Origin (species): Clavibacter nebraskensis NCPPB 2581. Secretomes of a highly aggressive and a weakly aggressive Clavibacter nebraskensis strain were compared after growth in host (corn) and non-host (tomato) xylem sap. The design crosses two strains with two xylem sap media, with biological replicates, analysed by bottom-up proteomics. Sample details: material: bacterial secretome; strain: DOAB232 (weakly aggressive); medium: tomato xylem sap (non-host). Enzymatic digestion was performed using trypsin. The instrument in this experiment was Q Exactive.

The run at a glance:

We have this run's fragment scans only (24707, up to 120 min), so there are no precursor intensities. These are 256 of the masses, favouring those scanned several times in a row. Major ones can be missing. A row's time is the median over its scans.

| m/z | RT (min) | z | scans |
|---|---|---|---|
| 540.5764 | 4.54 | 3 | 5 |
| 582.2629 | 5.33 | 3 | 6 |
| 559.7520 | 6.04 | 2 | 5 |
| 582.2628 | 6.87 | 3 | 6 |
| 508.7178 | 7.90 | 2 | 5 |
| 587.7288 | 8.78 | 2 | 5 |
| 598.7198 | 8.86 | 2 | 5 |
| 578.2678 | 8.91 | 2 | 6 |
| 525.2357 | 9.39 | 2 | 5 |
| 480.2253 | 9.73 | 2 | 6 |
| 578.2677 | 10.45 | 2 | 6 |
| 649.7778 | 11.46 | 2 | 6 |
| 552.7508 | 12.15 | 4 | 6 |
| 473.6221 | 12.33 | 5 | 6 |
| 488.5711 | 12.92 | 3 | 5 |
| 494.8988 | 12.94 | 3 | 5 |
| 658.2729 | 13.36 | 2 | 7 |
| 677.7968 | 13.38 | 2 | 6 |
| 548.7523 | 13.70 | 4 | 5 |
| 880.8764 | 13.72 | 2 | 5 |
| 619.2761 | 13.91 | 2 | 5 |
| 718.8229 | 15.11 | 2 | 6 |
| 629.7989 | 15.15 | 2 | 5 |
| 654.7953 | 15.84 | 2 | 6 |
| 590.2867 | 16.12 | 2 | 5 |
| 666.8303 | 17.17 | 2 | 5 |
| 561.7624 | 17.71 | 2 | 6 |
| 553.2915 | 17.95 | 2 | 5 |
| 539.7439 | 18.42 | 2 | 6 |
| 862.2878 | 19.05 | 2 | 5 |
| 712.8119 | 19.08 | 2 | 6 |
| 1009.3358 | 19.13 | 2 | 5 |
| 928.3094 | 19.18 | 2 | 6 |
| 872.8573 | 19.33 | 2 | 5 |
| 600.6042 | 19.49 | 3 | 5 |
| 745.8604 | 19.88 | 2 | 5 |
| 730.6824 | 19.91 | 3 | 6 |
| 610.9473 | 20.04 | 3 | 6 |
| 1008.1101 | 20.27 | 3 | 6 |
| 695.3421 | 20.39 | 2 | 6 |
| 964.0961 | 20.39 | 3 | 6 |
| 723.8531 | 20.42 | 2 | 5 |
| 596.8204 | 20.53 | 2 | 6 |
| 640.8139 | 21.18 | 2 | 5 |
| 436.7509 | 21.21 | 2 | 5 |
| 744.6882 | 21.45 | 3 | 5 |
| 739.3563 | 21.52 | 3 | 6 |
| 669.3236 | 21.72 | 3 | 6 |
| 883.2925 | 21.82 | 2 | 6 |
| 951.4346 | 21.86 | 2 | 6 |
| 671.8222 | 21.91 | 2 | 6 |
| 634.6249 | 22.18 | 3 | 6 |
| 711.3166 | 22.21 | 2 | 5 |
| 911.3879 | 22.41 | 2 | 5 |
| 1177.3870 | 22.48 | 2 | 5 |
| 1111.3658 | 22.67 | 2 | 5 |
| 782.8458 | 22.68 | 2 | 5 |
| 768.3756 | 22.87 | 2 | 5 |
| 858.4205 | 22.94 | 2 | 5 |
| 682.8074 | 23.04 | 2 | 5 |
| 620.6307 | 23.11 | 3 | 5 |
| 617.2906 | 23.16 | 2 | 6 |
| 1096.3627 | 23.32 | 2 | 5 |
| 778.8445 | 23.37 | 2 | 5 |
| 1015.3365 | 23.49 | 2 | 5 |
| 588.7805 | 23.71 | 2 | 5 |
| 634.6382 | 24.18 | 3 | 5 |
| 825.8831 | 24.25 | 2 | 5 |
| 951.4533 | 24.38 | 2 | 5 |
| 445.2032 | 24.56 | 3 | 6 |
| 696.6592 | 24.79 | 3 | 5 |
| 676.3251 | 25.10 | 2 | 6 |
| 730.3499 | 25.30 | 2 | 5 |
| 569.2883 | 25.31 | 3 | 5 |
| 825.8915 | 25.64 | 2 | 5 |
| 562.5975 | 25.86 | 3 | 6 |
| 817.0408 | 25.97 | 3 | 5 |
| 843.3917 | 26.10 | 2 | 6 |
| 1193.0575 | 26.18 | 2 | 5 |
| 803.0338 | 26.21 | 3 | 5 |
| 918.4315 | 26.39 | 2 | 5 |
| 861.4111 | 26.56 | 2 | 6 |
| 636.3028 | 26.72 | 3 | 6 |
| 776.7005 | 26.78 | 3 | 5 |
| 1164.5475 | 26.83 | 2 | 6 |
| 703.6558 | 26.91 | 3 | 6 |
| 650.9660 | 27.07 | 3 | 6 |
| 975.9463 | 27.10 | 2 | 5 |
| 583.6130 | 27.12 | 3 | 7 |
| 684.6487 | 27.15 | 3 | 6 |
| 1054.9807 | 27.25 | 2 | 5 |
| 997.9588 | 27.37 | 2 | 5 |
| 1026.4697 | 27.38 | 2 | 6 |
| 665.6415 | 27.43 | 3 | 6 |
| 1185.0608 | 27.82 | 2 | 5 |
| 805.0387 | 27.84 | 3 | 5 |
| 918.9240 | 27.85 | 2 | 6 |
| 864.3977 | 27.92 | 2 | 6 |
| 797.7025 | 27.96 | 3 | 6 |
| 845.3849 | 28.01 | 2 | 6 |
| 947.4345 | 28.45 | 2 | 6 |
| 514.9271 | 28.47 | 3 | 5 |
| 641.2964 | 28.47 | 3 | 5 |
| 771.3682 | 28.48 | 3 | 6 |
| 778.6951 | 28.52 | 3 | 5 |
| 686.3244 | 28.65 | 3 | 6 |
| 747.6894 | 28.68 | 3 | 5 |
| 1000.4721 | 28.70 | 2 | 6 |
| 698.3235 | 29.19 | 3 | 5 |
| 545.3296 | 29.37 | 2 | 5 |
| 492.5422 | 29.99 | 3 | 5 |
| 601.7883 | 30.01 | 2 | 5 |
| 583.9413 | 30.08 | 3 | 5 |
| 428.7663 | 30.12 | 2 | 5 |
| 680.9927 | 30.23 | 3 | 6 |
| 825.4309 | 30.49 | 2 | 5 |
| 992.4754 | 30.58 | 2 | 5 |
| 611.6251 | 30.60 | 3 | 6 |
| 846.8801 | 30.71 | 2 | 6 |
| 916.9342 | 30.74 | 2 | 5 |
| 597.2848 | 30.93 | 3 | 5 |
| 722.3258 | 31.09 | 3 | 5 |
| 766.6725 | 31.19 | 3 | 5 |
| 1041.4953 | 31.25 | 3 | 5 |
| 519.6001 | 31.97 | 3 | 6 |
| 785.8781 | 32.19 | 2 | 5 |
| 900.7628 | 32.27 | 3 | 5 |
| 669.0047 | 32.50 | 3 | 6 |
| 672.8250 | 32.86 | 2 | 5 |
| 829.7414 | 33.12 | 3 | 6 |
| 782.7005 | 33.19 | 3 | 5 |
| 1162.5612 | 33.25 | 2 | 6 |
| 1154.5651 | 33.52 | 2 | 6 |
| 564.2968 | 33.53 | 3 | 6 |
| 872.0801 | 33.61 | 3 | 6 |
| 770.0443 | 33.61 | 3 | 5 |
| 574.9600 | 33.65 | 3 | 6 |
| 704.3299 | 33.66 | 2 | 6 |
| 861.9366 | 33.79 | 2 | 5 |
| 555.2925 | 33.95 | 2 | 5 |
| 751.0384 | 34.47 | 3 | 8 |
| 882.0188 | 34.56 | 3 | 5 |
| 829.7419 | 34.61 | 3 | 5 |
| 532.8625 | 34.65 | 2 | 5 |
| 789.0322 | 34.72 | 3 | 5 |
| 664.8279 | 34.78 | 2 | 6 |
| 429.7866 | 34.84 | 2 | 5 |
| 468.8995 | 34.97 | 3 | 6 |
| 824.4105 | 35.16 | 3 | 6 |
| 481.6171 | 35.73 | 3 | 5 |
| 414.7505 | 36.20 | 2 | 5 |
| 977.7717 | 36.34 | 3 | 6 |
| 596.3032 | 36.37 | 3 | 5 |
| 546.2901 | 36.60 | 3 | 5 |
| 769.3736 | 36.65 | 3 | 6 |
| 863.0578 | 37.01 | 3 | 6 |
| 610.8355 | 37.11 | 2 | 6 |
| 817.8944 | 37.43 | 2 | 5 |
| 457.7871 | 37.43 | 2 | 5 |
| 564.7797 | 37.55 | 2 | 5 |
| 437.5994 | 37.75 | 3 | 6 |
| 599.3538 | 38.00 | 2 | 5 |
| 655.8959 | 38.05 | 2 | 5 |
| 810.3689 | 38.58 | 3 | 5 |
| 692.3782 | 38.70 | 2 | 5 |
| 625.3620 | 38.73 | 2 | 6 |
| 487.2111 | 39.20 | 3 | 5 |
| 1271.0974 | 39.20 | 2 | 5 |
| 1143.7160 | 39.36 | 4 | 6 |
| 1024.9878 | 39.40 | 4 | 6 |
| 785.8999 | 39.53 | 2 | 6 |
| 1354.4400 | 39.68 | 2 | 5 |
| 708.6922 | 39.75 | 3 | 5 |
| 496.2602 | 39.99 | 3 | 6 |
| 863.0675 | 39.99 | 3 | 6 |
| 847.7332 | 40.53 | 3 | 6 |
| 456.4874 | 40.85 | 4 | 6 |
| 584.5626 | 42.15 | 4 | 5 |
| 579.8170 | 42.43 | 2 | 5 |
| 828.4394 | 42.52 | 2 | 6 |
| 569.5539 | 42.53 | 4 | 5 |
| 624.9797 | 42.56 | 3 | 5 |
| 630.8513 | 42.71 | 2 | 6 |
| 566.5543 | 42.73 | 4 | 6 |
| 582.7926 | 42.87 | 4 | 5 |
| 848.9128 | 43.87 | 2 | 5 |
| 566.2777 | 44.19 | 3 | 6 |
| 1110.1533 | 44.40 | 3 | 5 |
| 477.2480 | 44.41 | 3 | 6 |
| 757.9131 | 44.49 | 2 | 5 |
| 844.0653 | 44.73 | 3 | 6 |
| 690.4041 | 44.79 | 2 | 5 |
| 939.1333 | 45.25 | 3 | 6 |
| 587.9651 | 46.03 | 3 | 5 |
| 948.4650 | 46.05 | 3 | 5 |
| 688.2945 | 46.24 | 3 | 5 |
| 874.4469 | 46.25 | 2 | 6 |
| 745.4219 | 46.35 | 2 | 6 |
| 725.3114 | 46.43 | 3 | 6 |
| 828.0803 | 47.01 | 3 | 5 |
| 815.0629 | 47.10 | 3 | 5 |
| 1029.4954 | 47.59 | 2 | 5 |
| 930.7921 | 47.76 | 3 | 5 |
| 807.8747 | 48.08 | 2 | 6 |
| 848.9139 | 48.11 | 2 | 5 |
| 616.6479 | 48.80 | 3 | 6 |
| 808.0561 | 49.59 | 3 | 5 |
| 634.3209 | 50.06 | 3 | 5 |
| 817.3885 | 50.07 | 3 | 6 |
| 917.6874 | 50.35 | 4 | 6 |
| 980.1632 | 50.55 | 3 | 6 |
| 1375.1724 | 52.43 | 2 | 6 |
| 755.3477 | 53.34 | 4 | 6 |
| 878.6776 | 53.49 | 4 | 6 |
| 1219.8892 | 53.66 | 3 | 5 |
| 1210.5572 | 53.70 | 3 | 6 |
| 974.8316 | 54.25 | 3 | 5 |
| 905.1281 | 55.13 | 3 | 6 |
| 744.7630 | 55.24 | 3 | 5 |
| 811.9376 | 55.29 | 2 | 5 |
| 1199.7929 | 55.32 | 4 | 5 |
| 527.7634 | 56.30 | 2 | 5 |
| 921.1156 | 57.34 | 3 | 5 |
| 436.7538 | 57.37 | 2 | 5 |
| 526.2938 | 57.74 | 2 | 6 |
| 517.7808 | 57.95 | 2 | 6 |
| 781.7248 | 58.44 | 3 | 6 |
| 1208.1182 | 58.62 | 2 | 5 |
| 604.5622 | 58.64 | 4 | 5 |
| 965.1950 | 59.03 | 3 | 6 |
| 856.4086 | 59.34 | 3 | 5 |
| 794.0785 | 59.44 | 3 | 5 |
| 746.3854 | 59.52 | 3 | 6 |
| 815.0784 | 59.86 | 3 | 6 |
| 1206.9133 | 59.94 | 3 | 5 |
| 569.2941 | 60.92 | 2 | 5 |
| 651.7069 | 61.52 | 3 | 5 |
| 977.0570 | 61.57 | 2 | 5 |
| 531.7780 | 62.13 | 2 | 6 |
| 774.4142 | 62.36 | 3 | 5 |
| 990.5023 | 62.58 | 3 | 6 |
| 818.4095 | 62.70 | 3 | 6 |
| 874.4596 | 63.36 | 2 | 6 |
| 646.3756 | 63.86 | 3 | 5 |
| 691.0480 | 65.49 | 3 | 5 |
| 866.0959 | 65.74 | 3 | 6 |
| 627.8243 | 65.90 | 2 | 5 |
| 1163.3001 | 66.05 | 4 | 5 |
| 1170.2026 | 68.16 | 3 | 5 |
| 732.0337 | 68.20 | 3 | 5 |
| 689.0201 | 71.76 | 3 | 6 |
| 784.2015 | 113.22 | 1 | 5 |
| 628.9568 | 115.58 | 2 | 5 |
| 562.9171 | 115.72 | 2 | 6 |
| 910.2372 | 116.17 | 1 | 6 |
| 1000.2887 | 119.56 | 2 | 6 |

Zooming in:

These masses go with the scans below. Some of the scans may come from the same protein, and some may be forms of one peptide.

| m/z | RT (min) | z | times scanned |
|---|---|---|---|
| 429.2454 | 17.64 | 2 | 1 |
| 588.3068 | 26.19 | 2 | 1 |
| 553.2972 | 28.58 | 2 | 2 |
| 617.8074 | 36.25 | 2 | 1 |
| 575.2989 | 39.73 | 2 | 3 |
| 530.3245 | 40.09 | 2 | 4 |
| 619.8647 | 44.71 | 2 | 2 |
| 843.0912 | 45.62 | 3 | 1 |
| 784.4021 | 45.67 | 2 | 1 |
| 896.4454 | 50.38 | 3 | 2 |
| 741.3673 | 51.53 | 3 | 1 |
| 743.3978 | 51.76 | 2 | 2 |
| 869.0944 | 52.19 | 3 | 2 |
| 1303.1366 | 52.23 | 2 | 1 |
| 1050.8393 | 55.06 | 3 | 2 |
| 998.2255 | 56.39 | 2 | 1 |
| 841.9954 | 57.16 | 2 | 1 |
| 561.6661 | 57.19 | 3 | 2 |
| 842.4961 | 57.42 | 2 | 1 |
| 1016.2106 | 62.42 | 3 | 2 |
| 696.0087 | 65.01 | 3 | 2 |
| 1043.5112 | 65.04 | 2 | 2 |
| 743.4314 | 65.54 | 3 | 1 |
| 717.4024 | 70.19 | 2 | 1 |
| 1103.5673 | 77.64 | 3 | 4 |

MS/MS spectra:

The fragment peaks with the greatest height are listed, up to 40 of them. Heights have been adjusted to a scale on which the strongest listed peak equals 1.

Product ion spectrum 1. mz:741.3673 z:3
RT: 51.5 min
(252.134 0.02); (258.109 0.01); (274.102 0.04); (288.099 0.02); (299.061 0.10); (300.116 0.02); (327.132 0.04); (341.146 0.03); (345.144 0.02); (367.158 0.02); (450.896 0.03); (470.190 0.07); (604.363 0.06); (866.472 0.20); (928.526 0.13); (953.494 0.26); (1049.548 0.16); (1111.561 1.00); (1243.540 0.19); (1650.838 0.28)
Rank 1: ASDAAPDQELLGTSDFSTLGVK (confidence 90%)
Protein: Conserved membrane protein (CMN_02285, A0AAI9EL71)
Fragment annotation:
m/z 258.109: int QE
m/z 274.102: b3
m/z 327.132: b4-H2O
m/z 341.146: int PDQ
m/z 345.144: b4
m/z 470.190: int PDQE
m/z 604.363: y6
m/z 866.472: y8
m/z 953.494: y9
m/z 1111.561: y11

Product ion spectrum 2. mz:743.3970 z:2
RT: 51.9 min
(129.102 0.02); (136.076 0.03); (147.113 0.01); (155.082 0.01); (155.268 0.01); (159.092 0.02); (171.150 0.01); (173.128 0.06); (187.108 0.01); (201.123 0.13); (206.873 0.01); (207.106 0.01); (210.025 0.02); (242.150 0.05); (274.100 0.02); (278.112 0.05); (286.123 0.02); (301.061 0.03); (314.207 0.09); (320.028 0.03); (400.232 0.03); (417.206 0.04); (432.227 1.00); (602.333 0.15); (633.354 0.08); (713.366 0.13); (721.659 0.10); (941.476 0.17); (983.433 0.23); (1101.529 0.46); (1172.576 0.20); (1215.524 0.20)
Rank 1: SLIAGWQQGIPGMK (confidence 99%)
Protein: Peptidyl-prolyl cis-trans isomerase (CMN_01752, A0AAI8ZIJ3)
Fragment annotation:
m/z 129.102: y1-H2O
m/z 147.113: y1
m/z 155.082: int PG
m/z 159.092: immonium W
m/z 173.128: a2
m/z 201.123: b2
m/z 242.150: int IAG
m/z 286.123: int PGM
m/z 314.207: b3
m/z 432.227: y4
m/z 602.333: y6
m/z 713.366: y7-NH3
m/z 941.476: b9
m/z 1172.576: y11

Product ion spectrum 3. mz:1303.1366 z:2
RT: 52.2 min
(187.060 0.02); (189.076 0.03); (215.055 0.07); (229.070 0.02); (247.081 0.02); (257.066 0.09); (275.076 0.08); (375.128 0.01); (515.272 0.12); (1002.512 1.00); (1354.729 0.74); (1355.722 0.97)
Rank 1: FVVTC[Carbamidomethyl]C[Carbamidomethyl]AVDAQPVGVPVYQPGWR (confidence 60%)
Protein: Conserved membrane protein (CMN_02285, A0AAI9EL71), if the peptide is right
Fragment annotation:
m/z 515.272: y4
m/z 1002.512: y8
m/z 1354.729: y12
m/z 1355.722: y12 iso1

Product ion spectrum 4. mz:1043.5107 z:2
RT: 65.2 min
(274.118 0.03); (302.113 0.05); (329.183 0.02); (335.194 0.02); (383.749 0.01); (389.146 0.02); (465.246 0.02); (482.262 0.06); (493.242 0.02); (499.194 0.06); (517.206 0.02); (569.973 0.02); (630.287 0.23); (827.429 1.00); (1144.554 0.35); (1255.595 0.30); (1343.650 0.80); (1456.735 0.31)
Rank 1: DWSQLLAQTTDPTFFTSK (confidence 99%)
Protein: Conserved membrane protein (CMN_02285, A0AAI9EL71)
Fragment annotation:
m/z 274.118: a2
m/z 302.113: b2
m/z 329.183: int SQL
m/z 335.194: y3
m/z 389.146: b3
m/z 482.262: y4
m/z 493.242: int PTFF
m/z 499.194: b4-H2O
m/z 517.206: b4
m/z 630.287: b5
m/z 827.429: y7
m/z 1144.554: b10
m/z 1255.595: y11-NH3
m/z 1343.650: y12
m/z 1456.735: y13

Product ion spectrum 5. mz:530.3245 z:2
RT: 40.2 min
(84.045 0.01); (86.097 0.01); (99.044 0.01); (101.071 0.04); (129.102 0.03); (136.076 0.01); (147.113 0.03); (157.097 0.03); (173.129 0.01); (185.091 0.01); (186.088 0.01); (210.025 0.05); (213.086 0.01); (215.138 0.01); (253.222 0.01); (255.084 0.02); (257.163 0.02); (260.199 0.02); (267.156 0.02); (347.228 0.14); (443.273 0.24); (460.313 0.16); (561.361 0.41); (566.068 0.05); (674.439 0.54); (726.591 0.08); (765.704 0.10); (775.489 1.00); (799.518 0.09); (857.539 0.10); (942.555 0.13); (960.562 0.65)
Rank 1: VGQTLTLSLK (confidence 99%)
Protein: Small ribosomal subunit protein uS8 (rpsH, A0AAI9EL88)
Fragment annotation:
m/z 84.045: immonium Q-NH3
m/z 86.097: immonium L/I
m/z 101.071: immonium Q
m/z 129.102: a2
m/z 147.113: y1
m/z 157.097: b2
m/z 186.088: int GQ
m/z 215.138: int TL
m/z 257.163: a3
m/z 260.199: y2
m/z 347.228: y3
m/z 443.273: y8-H2O++
m/z 460.313: y4
m/z 561.361: y5
m/z 674.439: y6
m/z 775.489: y7
m/z 942.555: y9-H2O
m/z 960.562: y9

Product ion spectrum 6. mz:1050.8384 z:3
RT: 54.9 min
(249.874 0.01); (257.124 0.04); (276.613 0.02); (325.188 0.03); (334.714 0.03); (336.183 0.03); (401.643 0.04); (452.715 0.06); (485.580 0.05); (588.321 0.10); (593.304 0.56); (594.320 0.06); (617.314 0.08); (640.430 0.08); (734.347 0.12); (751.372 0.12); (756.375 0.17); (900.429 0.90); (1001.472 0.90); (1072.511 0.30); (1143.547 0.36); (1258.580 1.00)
Rank 1: ANALFAYPLNEATGSTTAVDAATGSYPGTYR (confidence 90%)
Protein: Cell surface protein (CMN_00057, A0AAI8ZFK1)
Fragment annotation:
m/z 257.124: b3
m/z 325.188: int PLN
m/z 588.321: b6
m/z 593.304: y5
m/z 734.347: b7-NH3
m/z 751.372: b7
m/z 756.375: y6
m/z 900.429: y8
m/z 1001.472: y9
m/z 1072.511: y10
m/z 1143.547: y11
m/z 1258.580: y12

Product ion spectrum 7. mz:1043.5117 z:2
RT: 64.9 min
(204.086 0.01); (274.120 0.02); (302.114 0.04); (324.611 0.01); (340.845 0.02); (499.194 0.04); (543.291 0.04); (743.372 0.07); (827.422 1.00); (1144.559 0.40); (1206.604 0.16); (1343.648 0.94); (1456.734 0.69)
The same precursor as scan 4 and at about the same time. Recurring here: that scan's b2, b10, y7, y12 and y13.
Rank 1: DWSQLLAQTTDPTFFTSK (confidence 90%)
Protein: Conserved membrane protein (CMN_02285, A0AAI9EL71)
Fragment annotation:
m/z 274.120: a2
m/z 302.114: b2
m/z 499.194: b4-H2O
m/z 743.372: b6
m/z 827.422: y7
m/z 1144.559: b10
m/z 1343.648: y12
m/z 1456.734: y13

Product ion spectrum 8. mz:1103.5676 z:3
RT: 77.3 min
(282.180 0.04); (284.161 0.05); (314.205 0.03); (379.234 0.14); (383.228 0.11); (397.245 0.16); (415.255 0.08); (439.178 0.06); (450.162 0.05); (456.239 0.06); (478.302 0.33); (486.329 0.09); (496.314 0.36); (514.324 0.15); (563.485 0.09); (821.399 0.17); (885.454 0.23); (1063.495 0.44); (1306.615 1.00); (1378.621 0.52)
Rank 1: no confident match

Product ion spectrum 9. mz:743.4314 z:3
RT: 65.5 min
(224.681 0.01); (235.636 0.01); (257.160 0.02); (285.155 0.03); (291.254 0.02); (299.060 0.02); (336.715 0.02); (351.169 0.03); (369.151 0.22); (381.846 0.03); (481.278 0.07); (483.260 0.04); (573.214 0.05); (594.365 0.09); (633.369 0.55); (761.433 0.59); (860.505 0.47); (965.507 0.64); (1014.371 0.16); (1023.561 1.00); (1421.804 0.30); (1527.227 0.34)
Rank 1: GNLLTLPVGGGLLYVQPVYVR (confidence 90%)
Protein: UPF0182 protein CMN_01174 (CMN_01174, A0AAI8ZHL1)
Fragment annotation:
m/z 257.160: a3
m/z 285.155: b3
m/z 481.278: b5-H2O
m/z 594.365: b6-H2O
m/z 633.369: y5
m/z 761.433: y6
m/z 860.505: y7
m/z 1023.561: y8

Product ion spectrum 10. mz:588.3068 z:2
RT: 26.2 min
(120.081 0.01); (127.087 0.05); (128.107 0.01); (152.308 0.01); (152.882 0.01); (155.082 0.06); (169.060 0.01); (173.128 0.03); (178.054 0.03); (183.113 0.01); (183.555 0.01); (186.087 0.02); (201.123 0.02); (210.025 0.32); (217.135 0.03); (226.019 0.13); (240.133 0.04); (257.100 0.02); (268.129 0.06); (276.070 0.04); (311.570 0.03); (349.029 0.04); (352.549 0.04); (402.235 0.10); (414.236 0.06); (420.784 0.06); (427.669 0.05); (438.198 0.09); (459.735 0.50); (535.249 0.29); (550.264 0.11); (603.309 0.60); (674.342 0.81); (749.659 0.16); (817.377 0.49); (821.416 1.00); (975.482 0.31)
Rank 1: VTGPFASNPSAK (confidence 99%)
Protein: Conserved membrane protein (CMN_02285, A0AAI9EL71)
Fragment annotation:
m/z 120.081: immonium F
m/z 127.087: int GP-CO
m/z 155.082: int GP
m/z 173.128: a2
m/z 183.113: b2-H2O
m/z 201.123: b2
m/z 240.133: b3-H2O
m/z 402.235: y4
m/z 459.735: y9++
m/z 603.309: y6
m/z 674.342: y7
m/z 821.416: y8
m/z 975.482: y10

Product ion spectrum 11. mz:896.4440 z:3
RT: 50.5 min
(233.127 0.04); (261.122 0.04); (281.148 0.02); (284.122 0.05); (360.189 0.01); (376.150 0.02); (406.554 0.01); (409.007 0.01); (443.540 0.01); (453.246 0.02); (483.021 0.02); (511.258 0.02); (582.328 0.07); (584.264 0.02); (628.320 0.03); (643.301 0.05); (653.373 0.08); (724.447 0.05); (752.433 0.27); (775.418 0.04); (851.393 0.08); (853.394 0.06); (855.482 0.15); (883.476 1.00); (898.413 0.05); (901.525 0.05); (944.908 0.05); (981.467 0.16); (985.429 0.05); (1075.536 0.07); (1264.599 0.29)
Rank 1: SRQPLAVMPQGVEQVDQPADPYVY (confidence 60%)
Protein: Conserved membrane protein (CMN_02285, A0AAI9EL71), if the peptide is right
Fragment annotation:
m/z 233.127: int PY-CO
m/z 261.122: int PY
m/z 281.148: y2
m/z 284.122: int PAD
m/z 360.189: int PYV
m/z 376.150: int DPY
m/z 582.328: b5
m/z 643.301: int PADPYV
m/z 653.373: b6
m/z 752.433: b7
m/z 855.482: a8
m/z 883.476: b8

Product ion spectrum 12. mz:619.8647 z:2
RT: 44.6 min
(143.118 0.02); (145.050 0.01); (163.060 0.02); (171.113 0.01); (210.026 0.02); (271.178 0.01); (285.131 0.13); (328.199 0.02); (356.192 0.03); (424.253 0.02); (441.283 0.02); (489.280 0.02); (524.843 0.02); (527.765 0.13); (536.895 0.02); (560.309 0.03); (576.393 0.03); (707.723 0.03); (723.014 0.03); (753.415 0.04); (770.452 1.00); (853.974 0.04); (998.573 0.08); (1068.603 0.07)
Rank 1: GIAGGLPLAGVTGR (confidence 90%)
Protein: (S)-3-amino-2-methylpropionate transaminase (gabT, A0AAI8ZIR1)
Fragment annotation:
m/z 143.118: a2
m/z 171.113: b2
m/z 328.199: y7-H2O++
m/z 356.192: b5
m/z 489.280: y5
m/z 560.309: y6
m/z 753.415: y8-NH3
m/z 770.452: y8
m/z 1068.603: y12

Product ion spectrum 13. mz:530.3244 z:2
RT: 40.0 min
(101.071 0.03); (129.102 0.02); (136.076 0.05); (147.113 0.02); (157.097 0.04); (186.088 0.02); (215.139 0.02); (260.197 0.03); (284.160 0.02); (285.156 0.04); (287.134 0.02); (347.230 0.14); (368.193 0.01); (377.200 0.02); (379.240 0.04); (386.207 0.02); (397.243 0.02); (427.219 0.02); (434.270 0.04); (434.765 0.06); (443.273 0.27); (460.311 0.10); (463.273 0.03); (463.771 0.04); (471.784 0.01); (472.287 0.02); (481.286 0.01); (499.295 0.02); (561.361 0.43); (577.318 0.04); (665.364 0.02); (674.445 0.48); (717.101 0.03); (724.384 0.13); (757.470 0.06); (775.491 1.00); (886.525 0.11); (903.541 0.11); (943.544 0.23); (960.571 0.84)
The same precursor as scan 5 and at about the same time. Recurring here: that scan's y1, y2, y3, y4, y5, y6, y7 and y9.
Rank 1: VGQTLTLSLK (confidence 99%)
Protein: Small ribosomal subunit protein uS8 (rpsH, A0AAI9EL88)
Fragment annotation:
m/z 101.071: immonium Q
m/z 129.102: a2
m/z 147.113: y1
m/z 157.097: b2
m/z 186.088: int GQ
m/z 215.139: int TL
m/z 260.197: y2
m/z 285.156: b3
m/z 287.134: int GQT
m/z 347.230: y3
m/z 368.193: b4-H2O
m/z 379.240: y7-H2O++
m/z 386.207: b4
m/z 443.273: y8-H2O++
m/z 460.311: y4
m/z 471.784: y9-H2O++
m/z 561.361: y5
m/z 674.445: y6
m/z 775.491: y7
m/z 886.525: y8-NH3
m/z 903.541: y8
m/z 943.544: y9-NH3
m/z 960.571: y9

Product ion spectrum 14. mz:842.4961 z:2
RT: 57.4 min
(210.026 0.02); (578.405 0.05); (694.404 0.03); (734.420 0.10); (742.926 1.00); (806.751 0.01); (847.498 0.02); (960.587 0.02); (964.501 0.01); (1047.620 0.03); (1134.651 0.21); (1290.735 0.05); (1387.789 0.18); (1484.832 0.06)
Rank 1: VVPPGVSSLLPVYISR at M+1 (confidence 99%)
Protein: (S)-3-amino-2-methylpropionate transaminase (gabT, A0AAI8ZIR1)
Fragment annotation:
m/z 694.404: y13++
m/z 734.420: y6
m/z 742.926: y14++
m/z 847.498: y7
m/z 960.587: y8
m/z 1047.620: y9
m/z 1134.651: y10
m/z 1290.735: y12
m/z 1387.789: y13
m/z 1484.832: y14

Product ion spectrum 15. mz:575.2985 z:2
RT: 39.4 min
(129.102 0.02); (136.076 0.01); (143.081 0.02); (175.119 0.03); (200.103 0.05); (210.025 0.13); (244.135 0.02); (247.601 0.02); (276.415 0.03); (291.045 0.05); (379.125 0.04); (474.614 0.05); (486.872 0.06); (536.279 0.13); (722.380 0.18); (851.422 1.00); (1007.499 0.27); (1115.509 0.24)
Rank 1: AAGVESVVFDR (confidence 99%)
Protein: Large ribosomal subunit protein uL18 (rplR, A0AAI8ZK13)
Fragment annotation:
m/z 143.081: b2
m/z 175.119: y1
m/z 200.103: b3
m/z 536.279: y4
m/z 722.380: y6
m/z 851.422: y7
m/z 1007.499: y9

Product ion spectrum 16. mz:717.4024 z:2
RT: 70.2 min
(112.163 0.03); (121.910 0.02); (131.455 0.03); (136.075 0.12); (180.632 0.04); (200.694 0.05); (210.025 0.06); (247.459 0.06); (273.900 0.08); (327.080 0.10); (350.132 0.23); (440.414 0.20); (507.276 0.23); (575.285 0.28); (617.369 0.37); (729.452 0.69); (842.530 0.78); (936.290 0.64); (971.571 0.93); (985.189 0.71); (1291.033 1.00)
Rank 1: ADYLELISALVAR (confidence 25%)
Protein: Beta-xylanase (xysB, A0AAI8ZIH4), if the peptide is right
Fragment annotation:
m/z 136.075: immonium Y
m/z 350.132: b3
m/z 729.452: y7
m/z 842.530: y8
m/z 971.571: y9

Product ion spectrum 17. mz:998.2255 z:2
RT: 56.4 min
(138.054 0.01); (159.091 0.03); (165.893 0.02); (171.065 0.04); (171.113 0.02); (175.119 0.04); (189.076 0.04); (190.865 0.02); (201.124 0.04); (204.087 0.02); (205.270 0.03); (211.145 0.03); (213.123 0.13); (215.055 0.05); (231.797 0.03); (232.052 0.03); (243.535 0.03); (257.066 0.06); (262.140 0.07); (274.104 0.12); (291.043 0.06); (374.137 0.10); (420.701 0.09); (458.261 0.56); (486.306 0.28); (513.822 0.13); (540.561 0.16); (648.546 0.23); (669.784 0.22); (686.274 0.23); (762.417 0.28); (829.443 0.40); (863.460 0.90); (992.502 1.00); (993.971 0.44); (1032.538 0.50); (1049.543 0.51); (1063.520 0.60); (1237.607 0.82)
Rank 1: not identified

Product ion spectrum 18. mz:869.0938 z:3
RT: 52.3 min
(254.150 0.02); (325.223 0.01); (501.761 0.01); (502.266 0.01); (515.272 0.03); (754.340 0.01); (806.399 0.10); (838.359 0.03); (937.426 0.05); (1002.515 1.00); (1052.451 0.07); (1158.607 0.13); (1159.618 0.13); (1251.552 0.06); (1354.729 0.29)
Rank 1: FVVTC[Carbamidomethyl]C[Carbamidomethyl]AVDAQPVGVPVYQPGWR (confidence 90%)
Protein: Conserved membrane protein (CMN_02285, A0AAI9EL71)
Fragment annotation:
m/z 254.150: int PVG
m/z 501.761: y8++
m/z 502.266: y8++ iso1
m/z 515.272: y4
m/z 806.399: y6
m/z 838.359: b7
m/z 937.426: b8
m/z 1002.515: y8
m/z 1052.451: b9
m/z 1158.607: y10
m/z 1159.618: y10 iso1
m/z 1251.552: b11
m/z 1354.729: y12

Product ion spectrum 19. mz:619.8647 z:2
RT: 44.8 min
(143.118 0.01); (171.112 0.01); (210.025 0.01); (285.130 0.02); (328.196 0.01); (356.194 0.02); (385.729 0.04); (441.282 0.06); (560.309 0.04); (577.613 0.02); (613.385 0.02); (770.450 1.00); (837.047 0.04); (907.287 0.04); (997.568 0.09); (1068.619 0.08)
Same precursor as scan 12 and at about the same time. The peaks in common include scan 12's b2, b5, y6, y8 and y12.
Rank 1: GIAGGLPLAGVTGR (confidence 90%)
Protein: (S)-3-amino-2-methylpropionate transaminase (gabT, A0AAI8ZIR1)
Fragment annotation:
m/z 143.118: a2
m/z 171.112: b2
m/z 328.196: y7-H2O++
m/z 356.194: b5
m/z 385.729: y8++
m/z 560.309: y6
m/z 770.450: y8
m/z 997.568: y11
m/z 1068.619: y12

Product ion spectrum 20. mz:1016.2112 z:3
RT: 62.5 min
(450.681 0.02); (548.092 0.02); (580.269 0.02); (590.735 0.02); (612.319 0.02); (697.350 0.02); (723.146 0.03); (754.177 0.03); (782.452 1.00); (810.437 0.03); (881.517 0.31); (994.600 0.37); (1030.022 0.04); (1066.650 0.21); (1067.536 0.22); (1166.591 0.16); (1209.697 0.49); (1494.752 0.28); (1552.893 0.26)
Rank 1: VSGPAGEVLGAEVGAAEPVFGSALVPATGLAPR (confidence 90%)
Protein: Secreted serine protease (ppaF, A0AAI9EJL6)
Fragment annotation:
m/z 580.269: b7-H2O
m/z 697.350: b8
m/z 782.452: y8
m/z 810.437: b9
m/z 881.517: y9
m/z 994.600: y10
m/z 1067.536: b12
m/z 1166.591: b13
m/z 1209.697: y13
m/z 1494.752: b17
m/z 1552.893: y16

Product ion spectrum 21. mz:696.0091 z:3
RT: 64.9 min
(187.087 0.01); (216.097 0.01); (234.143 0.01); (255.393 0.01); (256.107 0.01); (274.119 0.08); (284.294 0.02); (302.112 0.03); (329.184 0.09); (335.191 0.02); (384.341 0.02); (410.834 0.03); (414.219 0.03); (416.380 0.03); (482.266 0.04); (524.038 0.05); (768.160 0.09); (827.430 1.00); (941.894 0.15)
Same neutral mass as scan 4, in a different charge state and at about the same time. Shared peaks include that scan's b2, y3, y4 and y7.
Rank 1: DWSQLLAQTTDPTFFTSK (confidence 90%)
Protein: Conserved membrane protein (CMN_02285, A0AAI9EL71)
Fragment annotation:
m/z 216.097: int SQ
m/z 234.143: y2
m/z 274.119: a2
m/z 302.112: b2
m/z 329.184: int SQL
m/z 335.191: y3
m/z 414.219: y7++
m/z 482.266: y4
m/z 827.430: y7

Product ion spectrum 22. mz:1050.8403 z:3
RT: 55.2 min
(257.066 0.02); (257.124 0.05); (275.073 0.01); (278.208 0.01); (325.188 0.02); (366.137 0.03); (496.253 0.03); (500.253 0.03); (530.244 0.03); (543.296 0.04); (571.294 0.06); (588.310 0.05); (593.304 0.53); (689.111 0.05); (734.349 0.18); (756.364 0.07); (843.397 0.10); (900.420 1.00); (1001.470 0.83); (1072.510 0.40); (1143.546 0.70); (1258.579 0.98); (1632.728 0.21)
The same precursor as scan 6 and at about the same time. Shared peaks include scan 6's b6, y5, y6, y8, y9, y10, y11 and y12.
Rank 1: ANALFAYPLNEATGSTTAVDAATGSYPGTYR (confidence 90%)
Protein: Cell surface protein (CMN_00057, A0AAI8ZFK1)
Fragment annotation:
m/z 257.124: b3
m/z 325.188: int PLN
m/z 496.253: y4
m/z 500.253: b5-NH3
m/z 571.294: b6-NH3
m/z 588.310: b6
m/z 593.304: y5
m/z 734.349: b7-NH3
m/z 756.364: y6
m/z 843.397: y7
m/z 900.420: y8
m/z 1001.470: y9
m/z 1072.510: y10
m/z 1143.546: y11
m/z 1258.579: y12

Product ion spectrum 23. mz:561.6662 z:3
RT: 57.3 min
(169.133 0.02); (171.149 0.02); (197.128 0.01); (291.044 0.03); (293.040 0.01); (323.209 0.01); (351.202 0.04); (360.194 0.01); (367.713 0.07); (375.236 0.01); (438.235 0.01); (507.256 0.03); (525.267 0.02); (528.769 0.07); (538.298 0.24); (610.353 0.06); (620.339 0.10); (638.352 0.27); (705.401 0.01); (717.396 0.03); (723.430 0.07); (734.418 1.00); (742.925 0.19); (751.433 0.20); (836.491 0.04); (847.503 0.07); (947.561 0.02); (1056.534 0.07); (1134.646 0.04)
Rank 1: VVPPGVSSLLPVYISR (confidence 90%)
Protein: (S)-3-amino-2-methylpropionate transaminase (gabT, A0AAI8ZIR1)
Fragment annotation:
m/z 169.133: int VP-CO
m/z 171.149: a2
m/z 197.128: int VP
m/z 351.202: int VPPG
m/z 360.194: int PVY
m/z 367.713: y6++
m/z 375.236: y3
m/z 438.235: int PPGVS
m/z 525.267: int PPGVSS
m/z 538.298: y4
m/z 620.339: y5-NH3
m/z 717.396: y6-NH3
m/z 734.418: y6
m/z 742.925: y14++
m/z 836.491: b9
m/z 847.503: y7
m/z 1134.646: y10

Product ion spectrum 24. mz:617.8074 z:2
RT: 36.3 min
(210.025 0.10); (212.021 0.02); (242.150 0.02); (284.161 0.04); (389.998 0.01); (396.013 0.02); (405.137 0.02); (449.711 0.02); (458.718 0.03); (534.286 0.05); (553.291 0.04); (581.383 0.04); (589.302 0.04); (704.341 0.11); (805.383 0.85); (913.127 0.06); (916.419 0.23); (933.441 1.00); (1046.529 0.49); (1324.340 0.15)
Rank 1: STLQTDEWVR (confidence 99%)
Protein: Conserved membrane protein (CMN_02285, A0AAI9EL71)
Fragment annotation:
m/z 242.150: int LQ
m/z 284.161: b3-H2O
m/z 458.718: y7-NH3++
m/z 589.302: y4
m/z 704.341: y5
m/z 805.383: y6
m/z 916.419: y7-NH3
m/z 933.441: y7
m/z 1046.529: y8

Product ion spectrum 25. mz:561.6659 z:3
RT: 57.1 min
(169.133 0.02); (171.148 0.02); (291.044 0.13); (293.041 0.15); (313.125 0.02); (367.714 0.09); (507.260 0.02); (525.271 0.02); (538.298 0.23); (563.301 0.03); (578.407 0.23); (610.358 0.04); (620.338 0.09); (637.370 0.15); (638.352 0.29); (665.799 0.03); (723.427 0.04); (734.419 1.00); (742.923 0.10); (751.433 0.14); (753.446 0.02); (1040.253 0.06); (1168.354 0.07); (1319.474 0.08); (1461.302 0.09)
Same precursor as scan 23 and at about the same time. Recurring here: scan 23's y4, y6, y6++ and y14++.
Rank 1: VVPPGVSSLLPVYISR (confidence 90%)
Protein: (S)-3-amino-2-methylpropionate transaminase (gabT, A0AAI8ZIR1)
Fragment annotation:
m/z 171.148: a2
m/z 367.714: y6++
m/z 525.271: int PPGVSS
m/z 538.298: y4
m/z 620.338: y5-NH3
m/z 637.370: y5
m/z 734.419: y6
m/z 742.923: y14++

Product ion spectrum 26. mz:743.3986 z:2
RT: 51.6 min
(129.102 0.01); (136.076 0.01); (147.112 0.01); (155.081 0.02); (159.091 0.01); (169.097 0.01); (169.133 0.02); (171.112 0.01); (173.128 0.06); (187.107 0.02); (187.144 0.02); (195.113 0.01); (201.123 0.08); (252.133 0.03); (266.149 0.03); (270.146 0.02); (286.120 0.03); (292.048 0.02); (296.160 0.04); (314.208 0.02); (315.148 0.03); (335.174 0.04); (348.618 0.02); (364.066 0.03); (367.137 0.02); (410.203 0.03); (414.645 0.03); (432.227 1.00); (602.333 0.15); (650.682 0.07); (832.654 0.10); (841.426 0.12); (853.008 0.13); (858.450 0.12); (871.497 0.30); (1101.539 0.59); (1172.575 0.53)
Same precursor as scan 2 and at about the same time. The peaks in common include scan 2's b2, b3, y1, y4, y6 and y11.
Rank 1: SLIAGWQQGIPGMK (confidence 99%)
Protein: Peptidyl-prolyl cis-trans isomerase (CMN_01752, A0AAI8ZIJ3)
Fragment annotation:
m/z 129.102: y1-H2O
m/z 147.112: y1
m/z 155.081: int PG
m/z 159.091: immonium W
m/z 171.112: int GI
m/z 173.128: a2
m/z 201.123: b2
m/z 286.120: int PGM
m/z 314.208: b3
m/z 335.174: y3
m/z 432.227: y4
m/z 602.333: y6
m/z 841.426: y8-NH3
m/z 858.450: y8
m/z 1101.539: y10
m/z 1172.575: y11

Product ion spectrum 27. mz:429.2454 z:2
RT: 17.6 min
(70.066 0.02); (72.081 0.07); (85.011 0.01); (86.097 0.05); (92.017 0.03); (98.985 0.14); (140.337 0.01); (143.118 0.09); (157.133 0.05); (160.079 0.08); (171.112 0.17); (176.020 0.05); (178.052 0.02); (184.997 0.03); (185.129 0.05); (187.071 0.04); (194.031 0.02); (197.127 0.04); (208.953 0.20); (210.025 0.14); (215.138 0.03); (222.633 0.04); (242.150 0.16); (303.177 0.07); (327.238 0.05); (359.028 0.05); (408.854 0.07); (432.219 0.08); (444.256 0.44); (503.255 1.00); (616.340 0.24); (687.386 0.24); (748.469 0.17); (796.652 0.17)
Rank 1: VAAIAEGAR (confidence 99%)
Protein: Large ribosomal subunit protein uL18 (rplR, A0AAI8ZK13)
Fragment annotation:
m/z 72.081: immonium V
m/z 86.097: immonium L/I
m/z 143.118: a2
m/z 157.133: int AI-CO
m/z 171.112: b2
m/z 185.129: int AI
m/z 187.071: int EG
m/z 242.150: b3
m/z 303.177: y3
m/z 432.219: y4
m/z 503.255: y5
m/z 616.340: y6

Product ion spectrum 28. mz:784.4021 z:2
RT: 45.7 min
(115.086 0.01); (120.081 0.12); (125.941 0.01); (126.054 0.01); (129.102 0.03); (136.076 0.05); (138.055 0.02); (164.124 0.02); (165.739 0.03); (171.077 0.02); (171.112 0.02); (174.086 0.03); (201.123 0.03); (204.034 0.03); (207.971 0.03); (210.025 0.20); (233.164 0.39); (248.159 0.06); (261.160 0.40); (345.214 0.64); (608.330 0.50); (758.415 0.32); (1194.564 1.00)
Rank 1: LFINDYNTELPTK (confidence 65%)
Protein: Beta-xylanase (xysB, A0AAI8ZIH4), if the peptide is right
Fragment annotation:
m/z 120.081: immonium F
m/z 129.102: y1-H2O
m/z 136.076: immonium Y
m/z 233.164: a2
m/z 248.159: y2
m/z 261.160: b2
m/z 345.214: y3
m/z 1194.564: y10

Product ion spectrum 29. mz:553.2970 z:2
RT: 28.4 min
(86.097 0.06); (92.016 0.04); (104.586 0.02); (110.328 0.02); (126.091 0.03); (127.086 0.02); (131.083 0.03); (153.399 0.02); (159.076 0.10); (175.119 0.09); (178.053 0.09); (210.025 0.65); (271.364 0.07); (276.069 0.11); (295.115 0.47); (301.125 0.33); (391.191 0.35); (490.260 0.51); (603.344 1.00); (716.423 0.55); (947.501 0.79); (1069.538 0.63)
Rank 1: TGSGSLLVTDR (confidence 99%)
Protein: Beta-xylanase (xysB, A0AAI8ZIH4)
Fragment annotation:
m/z 86.097: immonium L/I
m/z 131.083: a2
m/z 159.076: b2
m/z 175.119: y1
m/z 391.191: y3
m/z 490.260: y4
m/z 603.344: y5
m/z 716.423: y6
m/z 947.501: y9

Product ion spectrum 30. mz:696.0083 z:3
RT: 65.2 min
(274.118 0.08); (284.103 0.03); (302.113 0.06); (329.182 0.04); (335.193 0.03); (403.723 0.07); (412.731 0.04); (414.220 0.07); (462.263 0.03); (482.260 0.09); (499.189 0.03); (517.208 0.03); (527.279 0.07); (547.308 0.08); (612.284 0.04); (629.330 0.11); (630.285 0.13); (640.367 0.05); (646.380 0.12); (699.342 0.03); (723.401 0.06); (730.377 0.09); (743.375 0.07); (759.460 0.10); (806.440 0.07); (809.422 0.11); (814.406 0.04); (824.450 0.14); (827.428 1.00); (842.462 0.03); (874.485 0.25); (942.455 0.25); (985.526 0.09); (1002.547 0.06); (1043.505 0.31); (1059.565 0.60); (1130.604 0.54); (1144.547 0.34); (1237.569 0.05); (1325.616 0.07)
Same precursor as scan 21 and at about the same time. Shared peaks include scan 21's b2, y3, y4, y7 and y7++.
Rank 1: DWSQLLAQTTDPTFFTSK (confidence 99%)
Protein: Conserved membrane protein (CMN_02285, A0AAI9EL71)
Fragment annotation:
m/z 274.118: a2
m/z 284.103: b2-H2O
m/z 302.113: b2
m/z 329.182: int SQL
m/z 335.193: y3
m/z 414.220: y7++
m/z 482.260: y4
m/z 499.189: b4-H2O
m/z 517.208: b4
m/z 612.284: b5-H2O
m/z 629.330: y5
m/z 630.285: b5
m/z 730.377: y6
m/z 743.375: b6
m/z 809.422: y7-H2O
m/z 814.406: b7
m/z 827.428: y7
m/z 942.455: b8
m/z 1043.505: b9
m/z 1144.547: b10
m/z 1325.616: y12-H2O

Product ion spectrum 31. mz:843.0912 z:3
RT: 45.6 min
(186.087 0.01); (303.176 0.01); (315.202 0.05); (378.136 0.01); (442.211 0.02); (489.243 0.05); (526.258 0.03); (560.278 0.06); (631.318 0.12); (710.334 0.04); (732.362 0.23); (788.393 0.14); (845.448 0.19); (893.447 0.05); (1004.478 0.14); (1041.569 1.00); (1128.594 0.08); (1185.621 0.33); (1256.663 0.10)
Rank 1: GGQTSLPC[Carbamidomethyl]ALGTGAAGSPVLTAAGEQR (confidence 90%)
Protein: Secreted serine protease (ppaF, A0AAI9EJL6)
Fragment annotation:
m/z 186.087: int GQ
m/z 303.176: y2
m/z 442.211: int LPC[Carbamidomethyl]A
m/z 489.243: y4
m/z 526.258: b6-H2O
m/z 560.278: y5
m/z 631.318: y6
m/z 732.362: y7
m/z 845.448: y8
m/z 1041.569: y10
m/z 1128.594: y11
m/z 1185.621: y12
m/z 1256.663: y13

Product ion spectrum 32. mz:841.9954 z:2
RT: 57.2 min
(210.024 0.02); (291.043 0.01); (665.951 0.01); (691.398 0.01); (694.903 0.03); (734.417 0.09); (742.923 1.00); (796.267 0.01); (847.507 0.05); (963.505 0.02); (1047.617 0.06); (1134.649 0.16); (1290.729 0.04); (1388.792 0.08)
Same neutral mass as scan 23, at another charge and at about the same time. The peaks in common include scan 23's y6, y7, y10 and y14++.
Rank 1: VVPPGVSSLLPVYISR (confidence 90%)
Protein: (S)-3-amino-2-methylpropionate transaminase (gabT, A0AAI8ZIR1)
Fragment annotation:
m/z 734.417: y6
m/z 742.923: y14++
m/z 847.507: y7
m/z 1047.617: y9
m/z 1134.649: y10
m/z 1290.729: y12

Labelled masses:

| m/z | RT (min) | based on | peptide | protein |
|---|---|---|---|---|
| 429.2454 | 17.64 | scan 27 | VAAIAEGAR | rplR |
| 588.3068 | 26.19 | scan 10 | VTGPFASNPSAK | Conserved membrane protein (A0AAI9EL71) |
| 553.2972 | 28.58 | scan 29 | TGSGSLLVTDR | xysB |
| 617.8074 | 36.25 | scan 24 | STLQTDEWVR | Conserved membrane protein (A0AAI9EL71) |
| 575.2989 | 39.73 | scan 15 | AAGVESVVFDR | rplR |
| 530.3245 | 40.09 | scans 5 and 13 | VGQTLTLSLK | rpsH |
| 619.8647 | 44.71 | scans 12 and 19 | GIAGGLPLAGVTGR | gabT |
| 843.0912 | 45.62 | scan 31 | GGQTSLPC[Carbamidomethyl]ALGTGAAGSPVLTAAGEQR | ppaF |
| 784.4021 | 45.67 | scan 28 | LFINDYNTELPTK (uncertain) | xysB, if the peptide is right |
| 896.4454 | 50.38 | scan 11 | SRQPLAVMPQGVEQVDQPADPYVY (uncertain) | Conserved membrane protein (A0AAI9EL71), if the peptide is right |
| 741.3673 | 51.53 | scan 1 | ASDAAPDQELLGTSDFSTLGVK | Conserved membrane protein (A0AAI9EL71) |
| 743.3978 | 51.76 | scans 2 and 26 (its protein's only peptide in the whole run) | SLIAGWQQGIPGMK | Peptidyl-prolyl cis-trans isomerase (A0AAI8ZIJ3) (rests on one peptide) |
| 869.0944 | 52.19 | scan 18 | FVVTC[Carbamidomethyl]C[Carbamidomethyl]AVDAQPVGVPVYQPGWR | Conserved membrane protein (A0AAI9EL71) |
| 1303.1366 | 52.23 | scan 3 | FVVTC[Carbamidomethyl]C[Carbamidomethyl]AVDAQPVGVPVYQPGWR (uncertain) | Conserved membrane protein (A0AAI9EL71), if the peptide is right |
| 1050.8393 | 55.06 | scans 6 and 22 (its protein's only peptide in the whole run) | ANALFAYPLNEATGSTTAVDAATGSYPGTYR | Cell surface protein (A0AAI8ZFK1) (rests on one peptide) |
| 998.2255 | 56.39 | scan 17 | unlabelled | - |
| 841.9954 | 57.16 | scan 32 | VVPPGVSSLLPVYISR | gabT |
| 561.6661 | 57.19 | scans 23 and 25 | VVPPGVSSLLPVYISR | gabT |
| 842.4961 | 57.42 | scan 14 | VVPPGVSSLLPVYISR at M+1 | gabT |
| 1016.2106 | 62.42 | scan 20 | VSGPAGEVLGAEVGAAEPVFGSALVPATGLAPR | ppaF |
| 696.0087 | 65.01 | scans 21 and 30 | DWSQLLAQTTDPTFFTSK | Conserved membrane protein (A0AAI9EL71) |
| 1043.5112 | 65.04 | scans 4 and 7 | DWSQLLAQTTDPTFFTSK | Conserved membrane protein (A0AAI9EL71) |
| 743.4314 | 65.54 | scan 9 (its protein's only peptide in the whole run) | GNLLTLPVGGGLLYVQPVYVR | UPF0182 protein CMN_01174 (A0AAI8ZHL1) (rests on one peptide) |
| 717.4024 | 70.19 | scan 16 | ADYLELISALVAR (only a guess) | xysB, if the peptide is right |
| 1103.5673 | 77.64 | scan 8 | unlabelled | - |

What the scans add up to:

- Scans 1, 4, 7, 10, 18, 21, 24 and 30: 5 peptides of Conserved membrane protein (CMN_02285, A0AAI9EL71). These scans cover residues 125-164 and 188-232 of its 256 residues. Scans 3 and 11 may belong here too.
- Scans 12, 14, 19, 23, 25 and 32: 2 peptides of (S)-3-amino-2-methylpropionate transaminase (gabT, A0AAI8ZIR1). These scans cover residues 57-72 and 313-326 of its 471 residues.
- Scans 15 and 27: 2 peptides of Large ribosomal subunit protein uL18 (rplR, A0AAI8ZK13). These scans cover residues 90-100 and 109-117 of its 123 residues.
- Scans 20 and 31: 2 peptides of Secreted serine protease (ppaF, A0AAI9EJL6). These scans cover residues 211-243 and 271-297 of its 328 residues.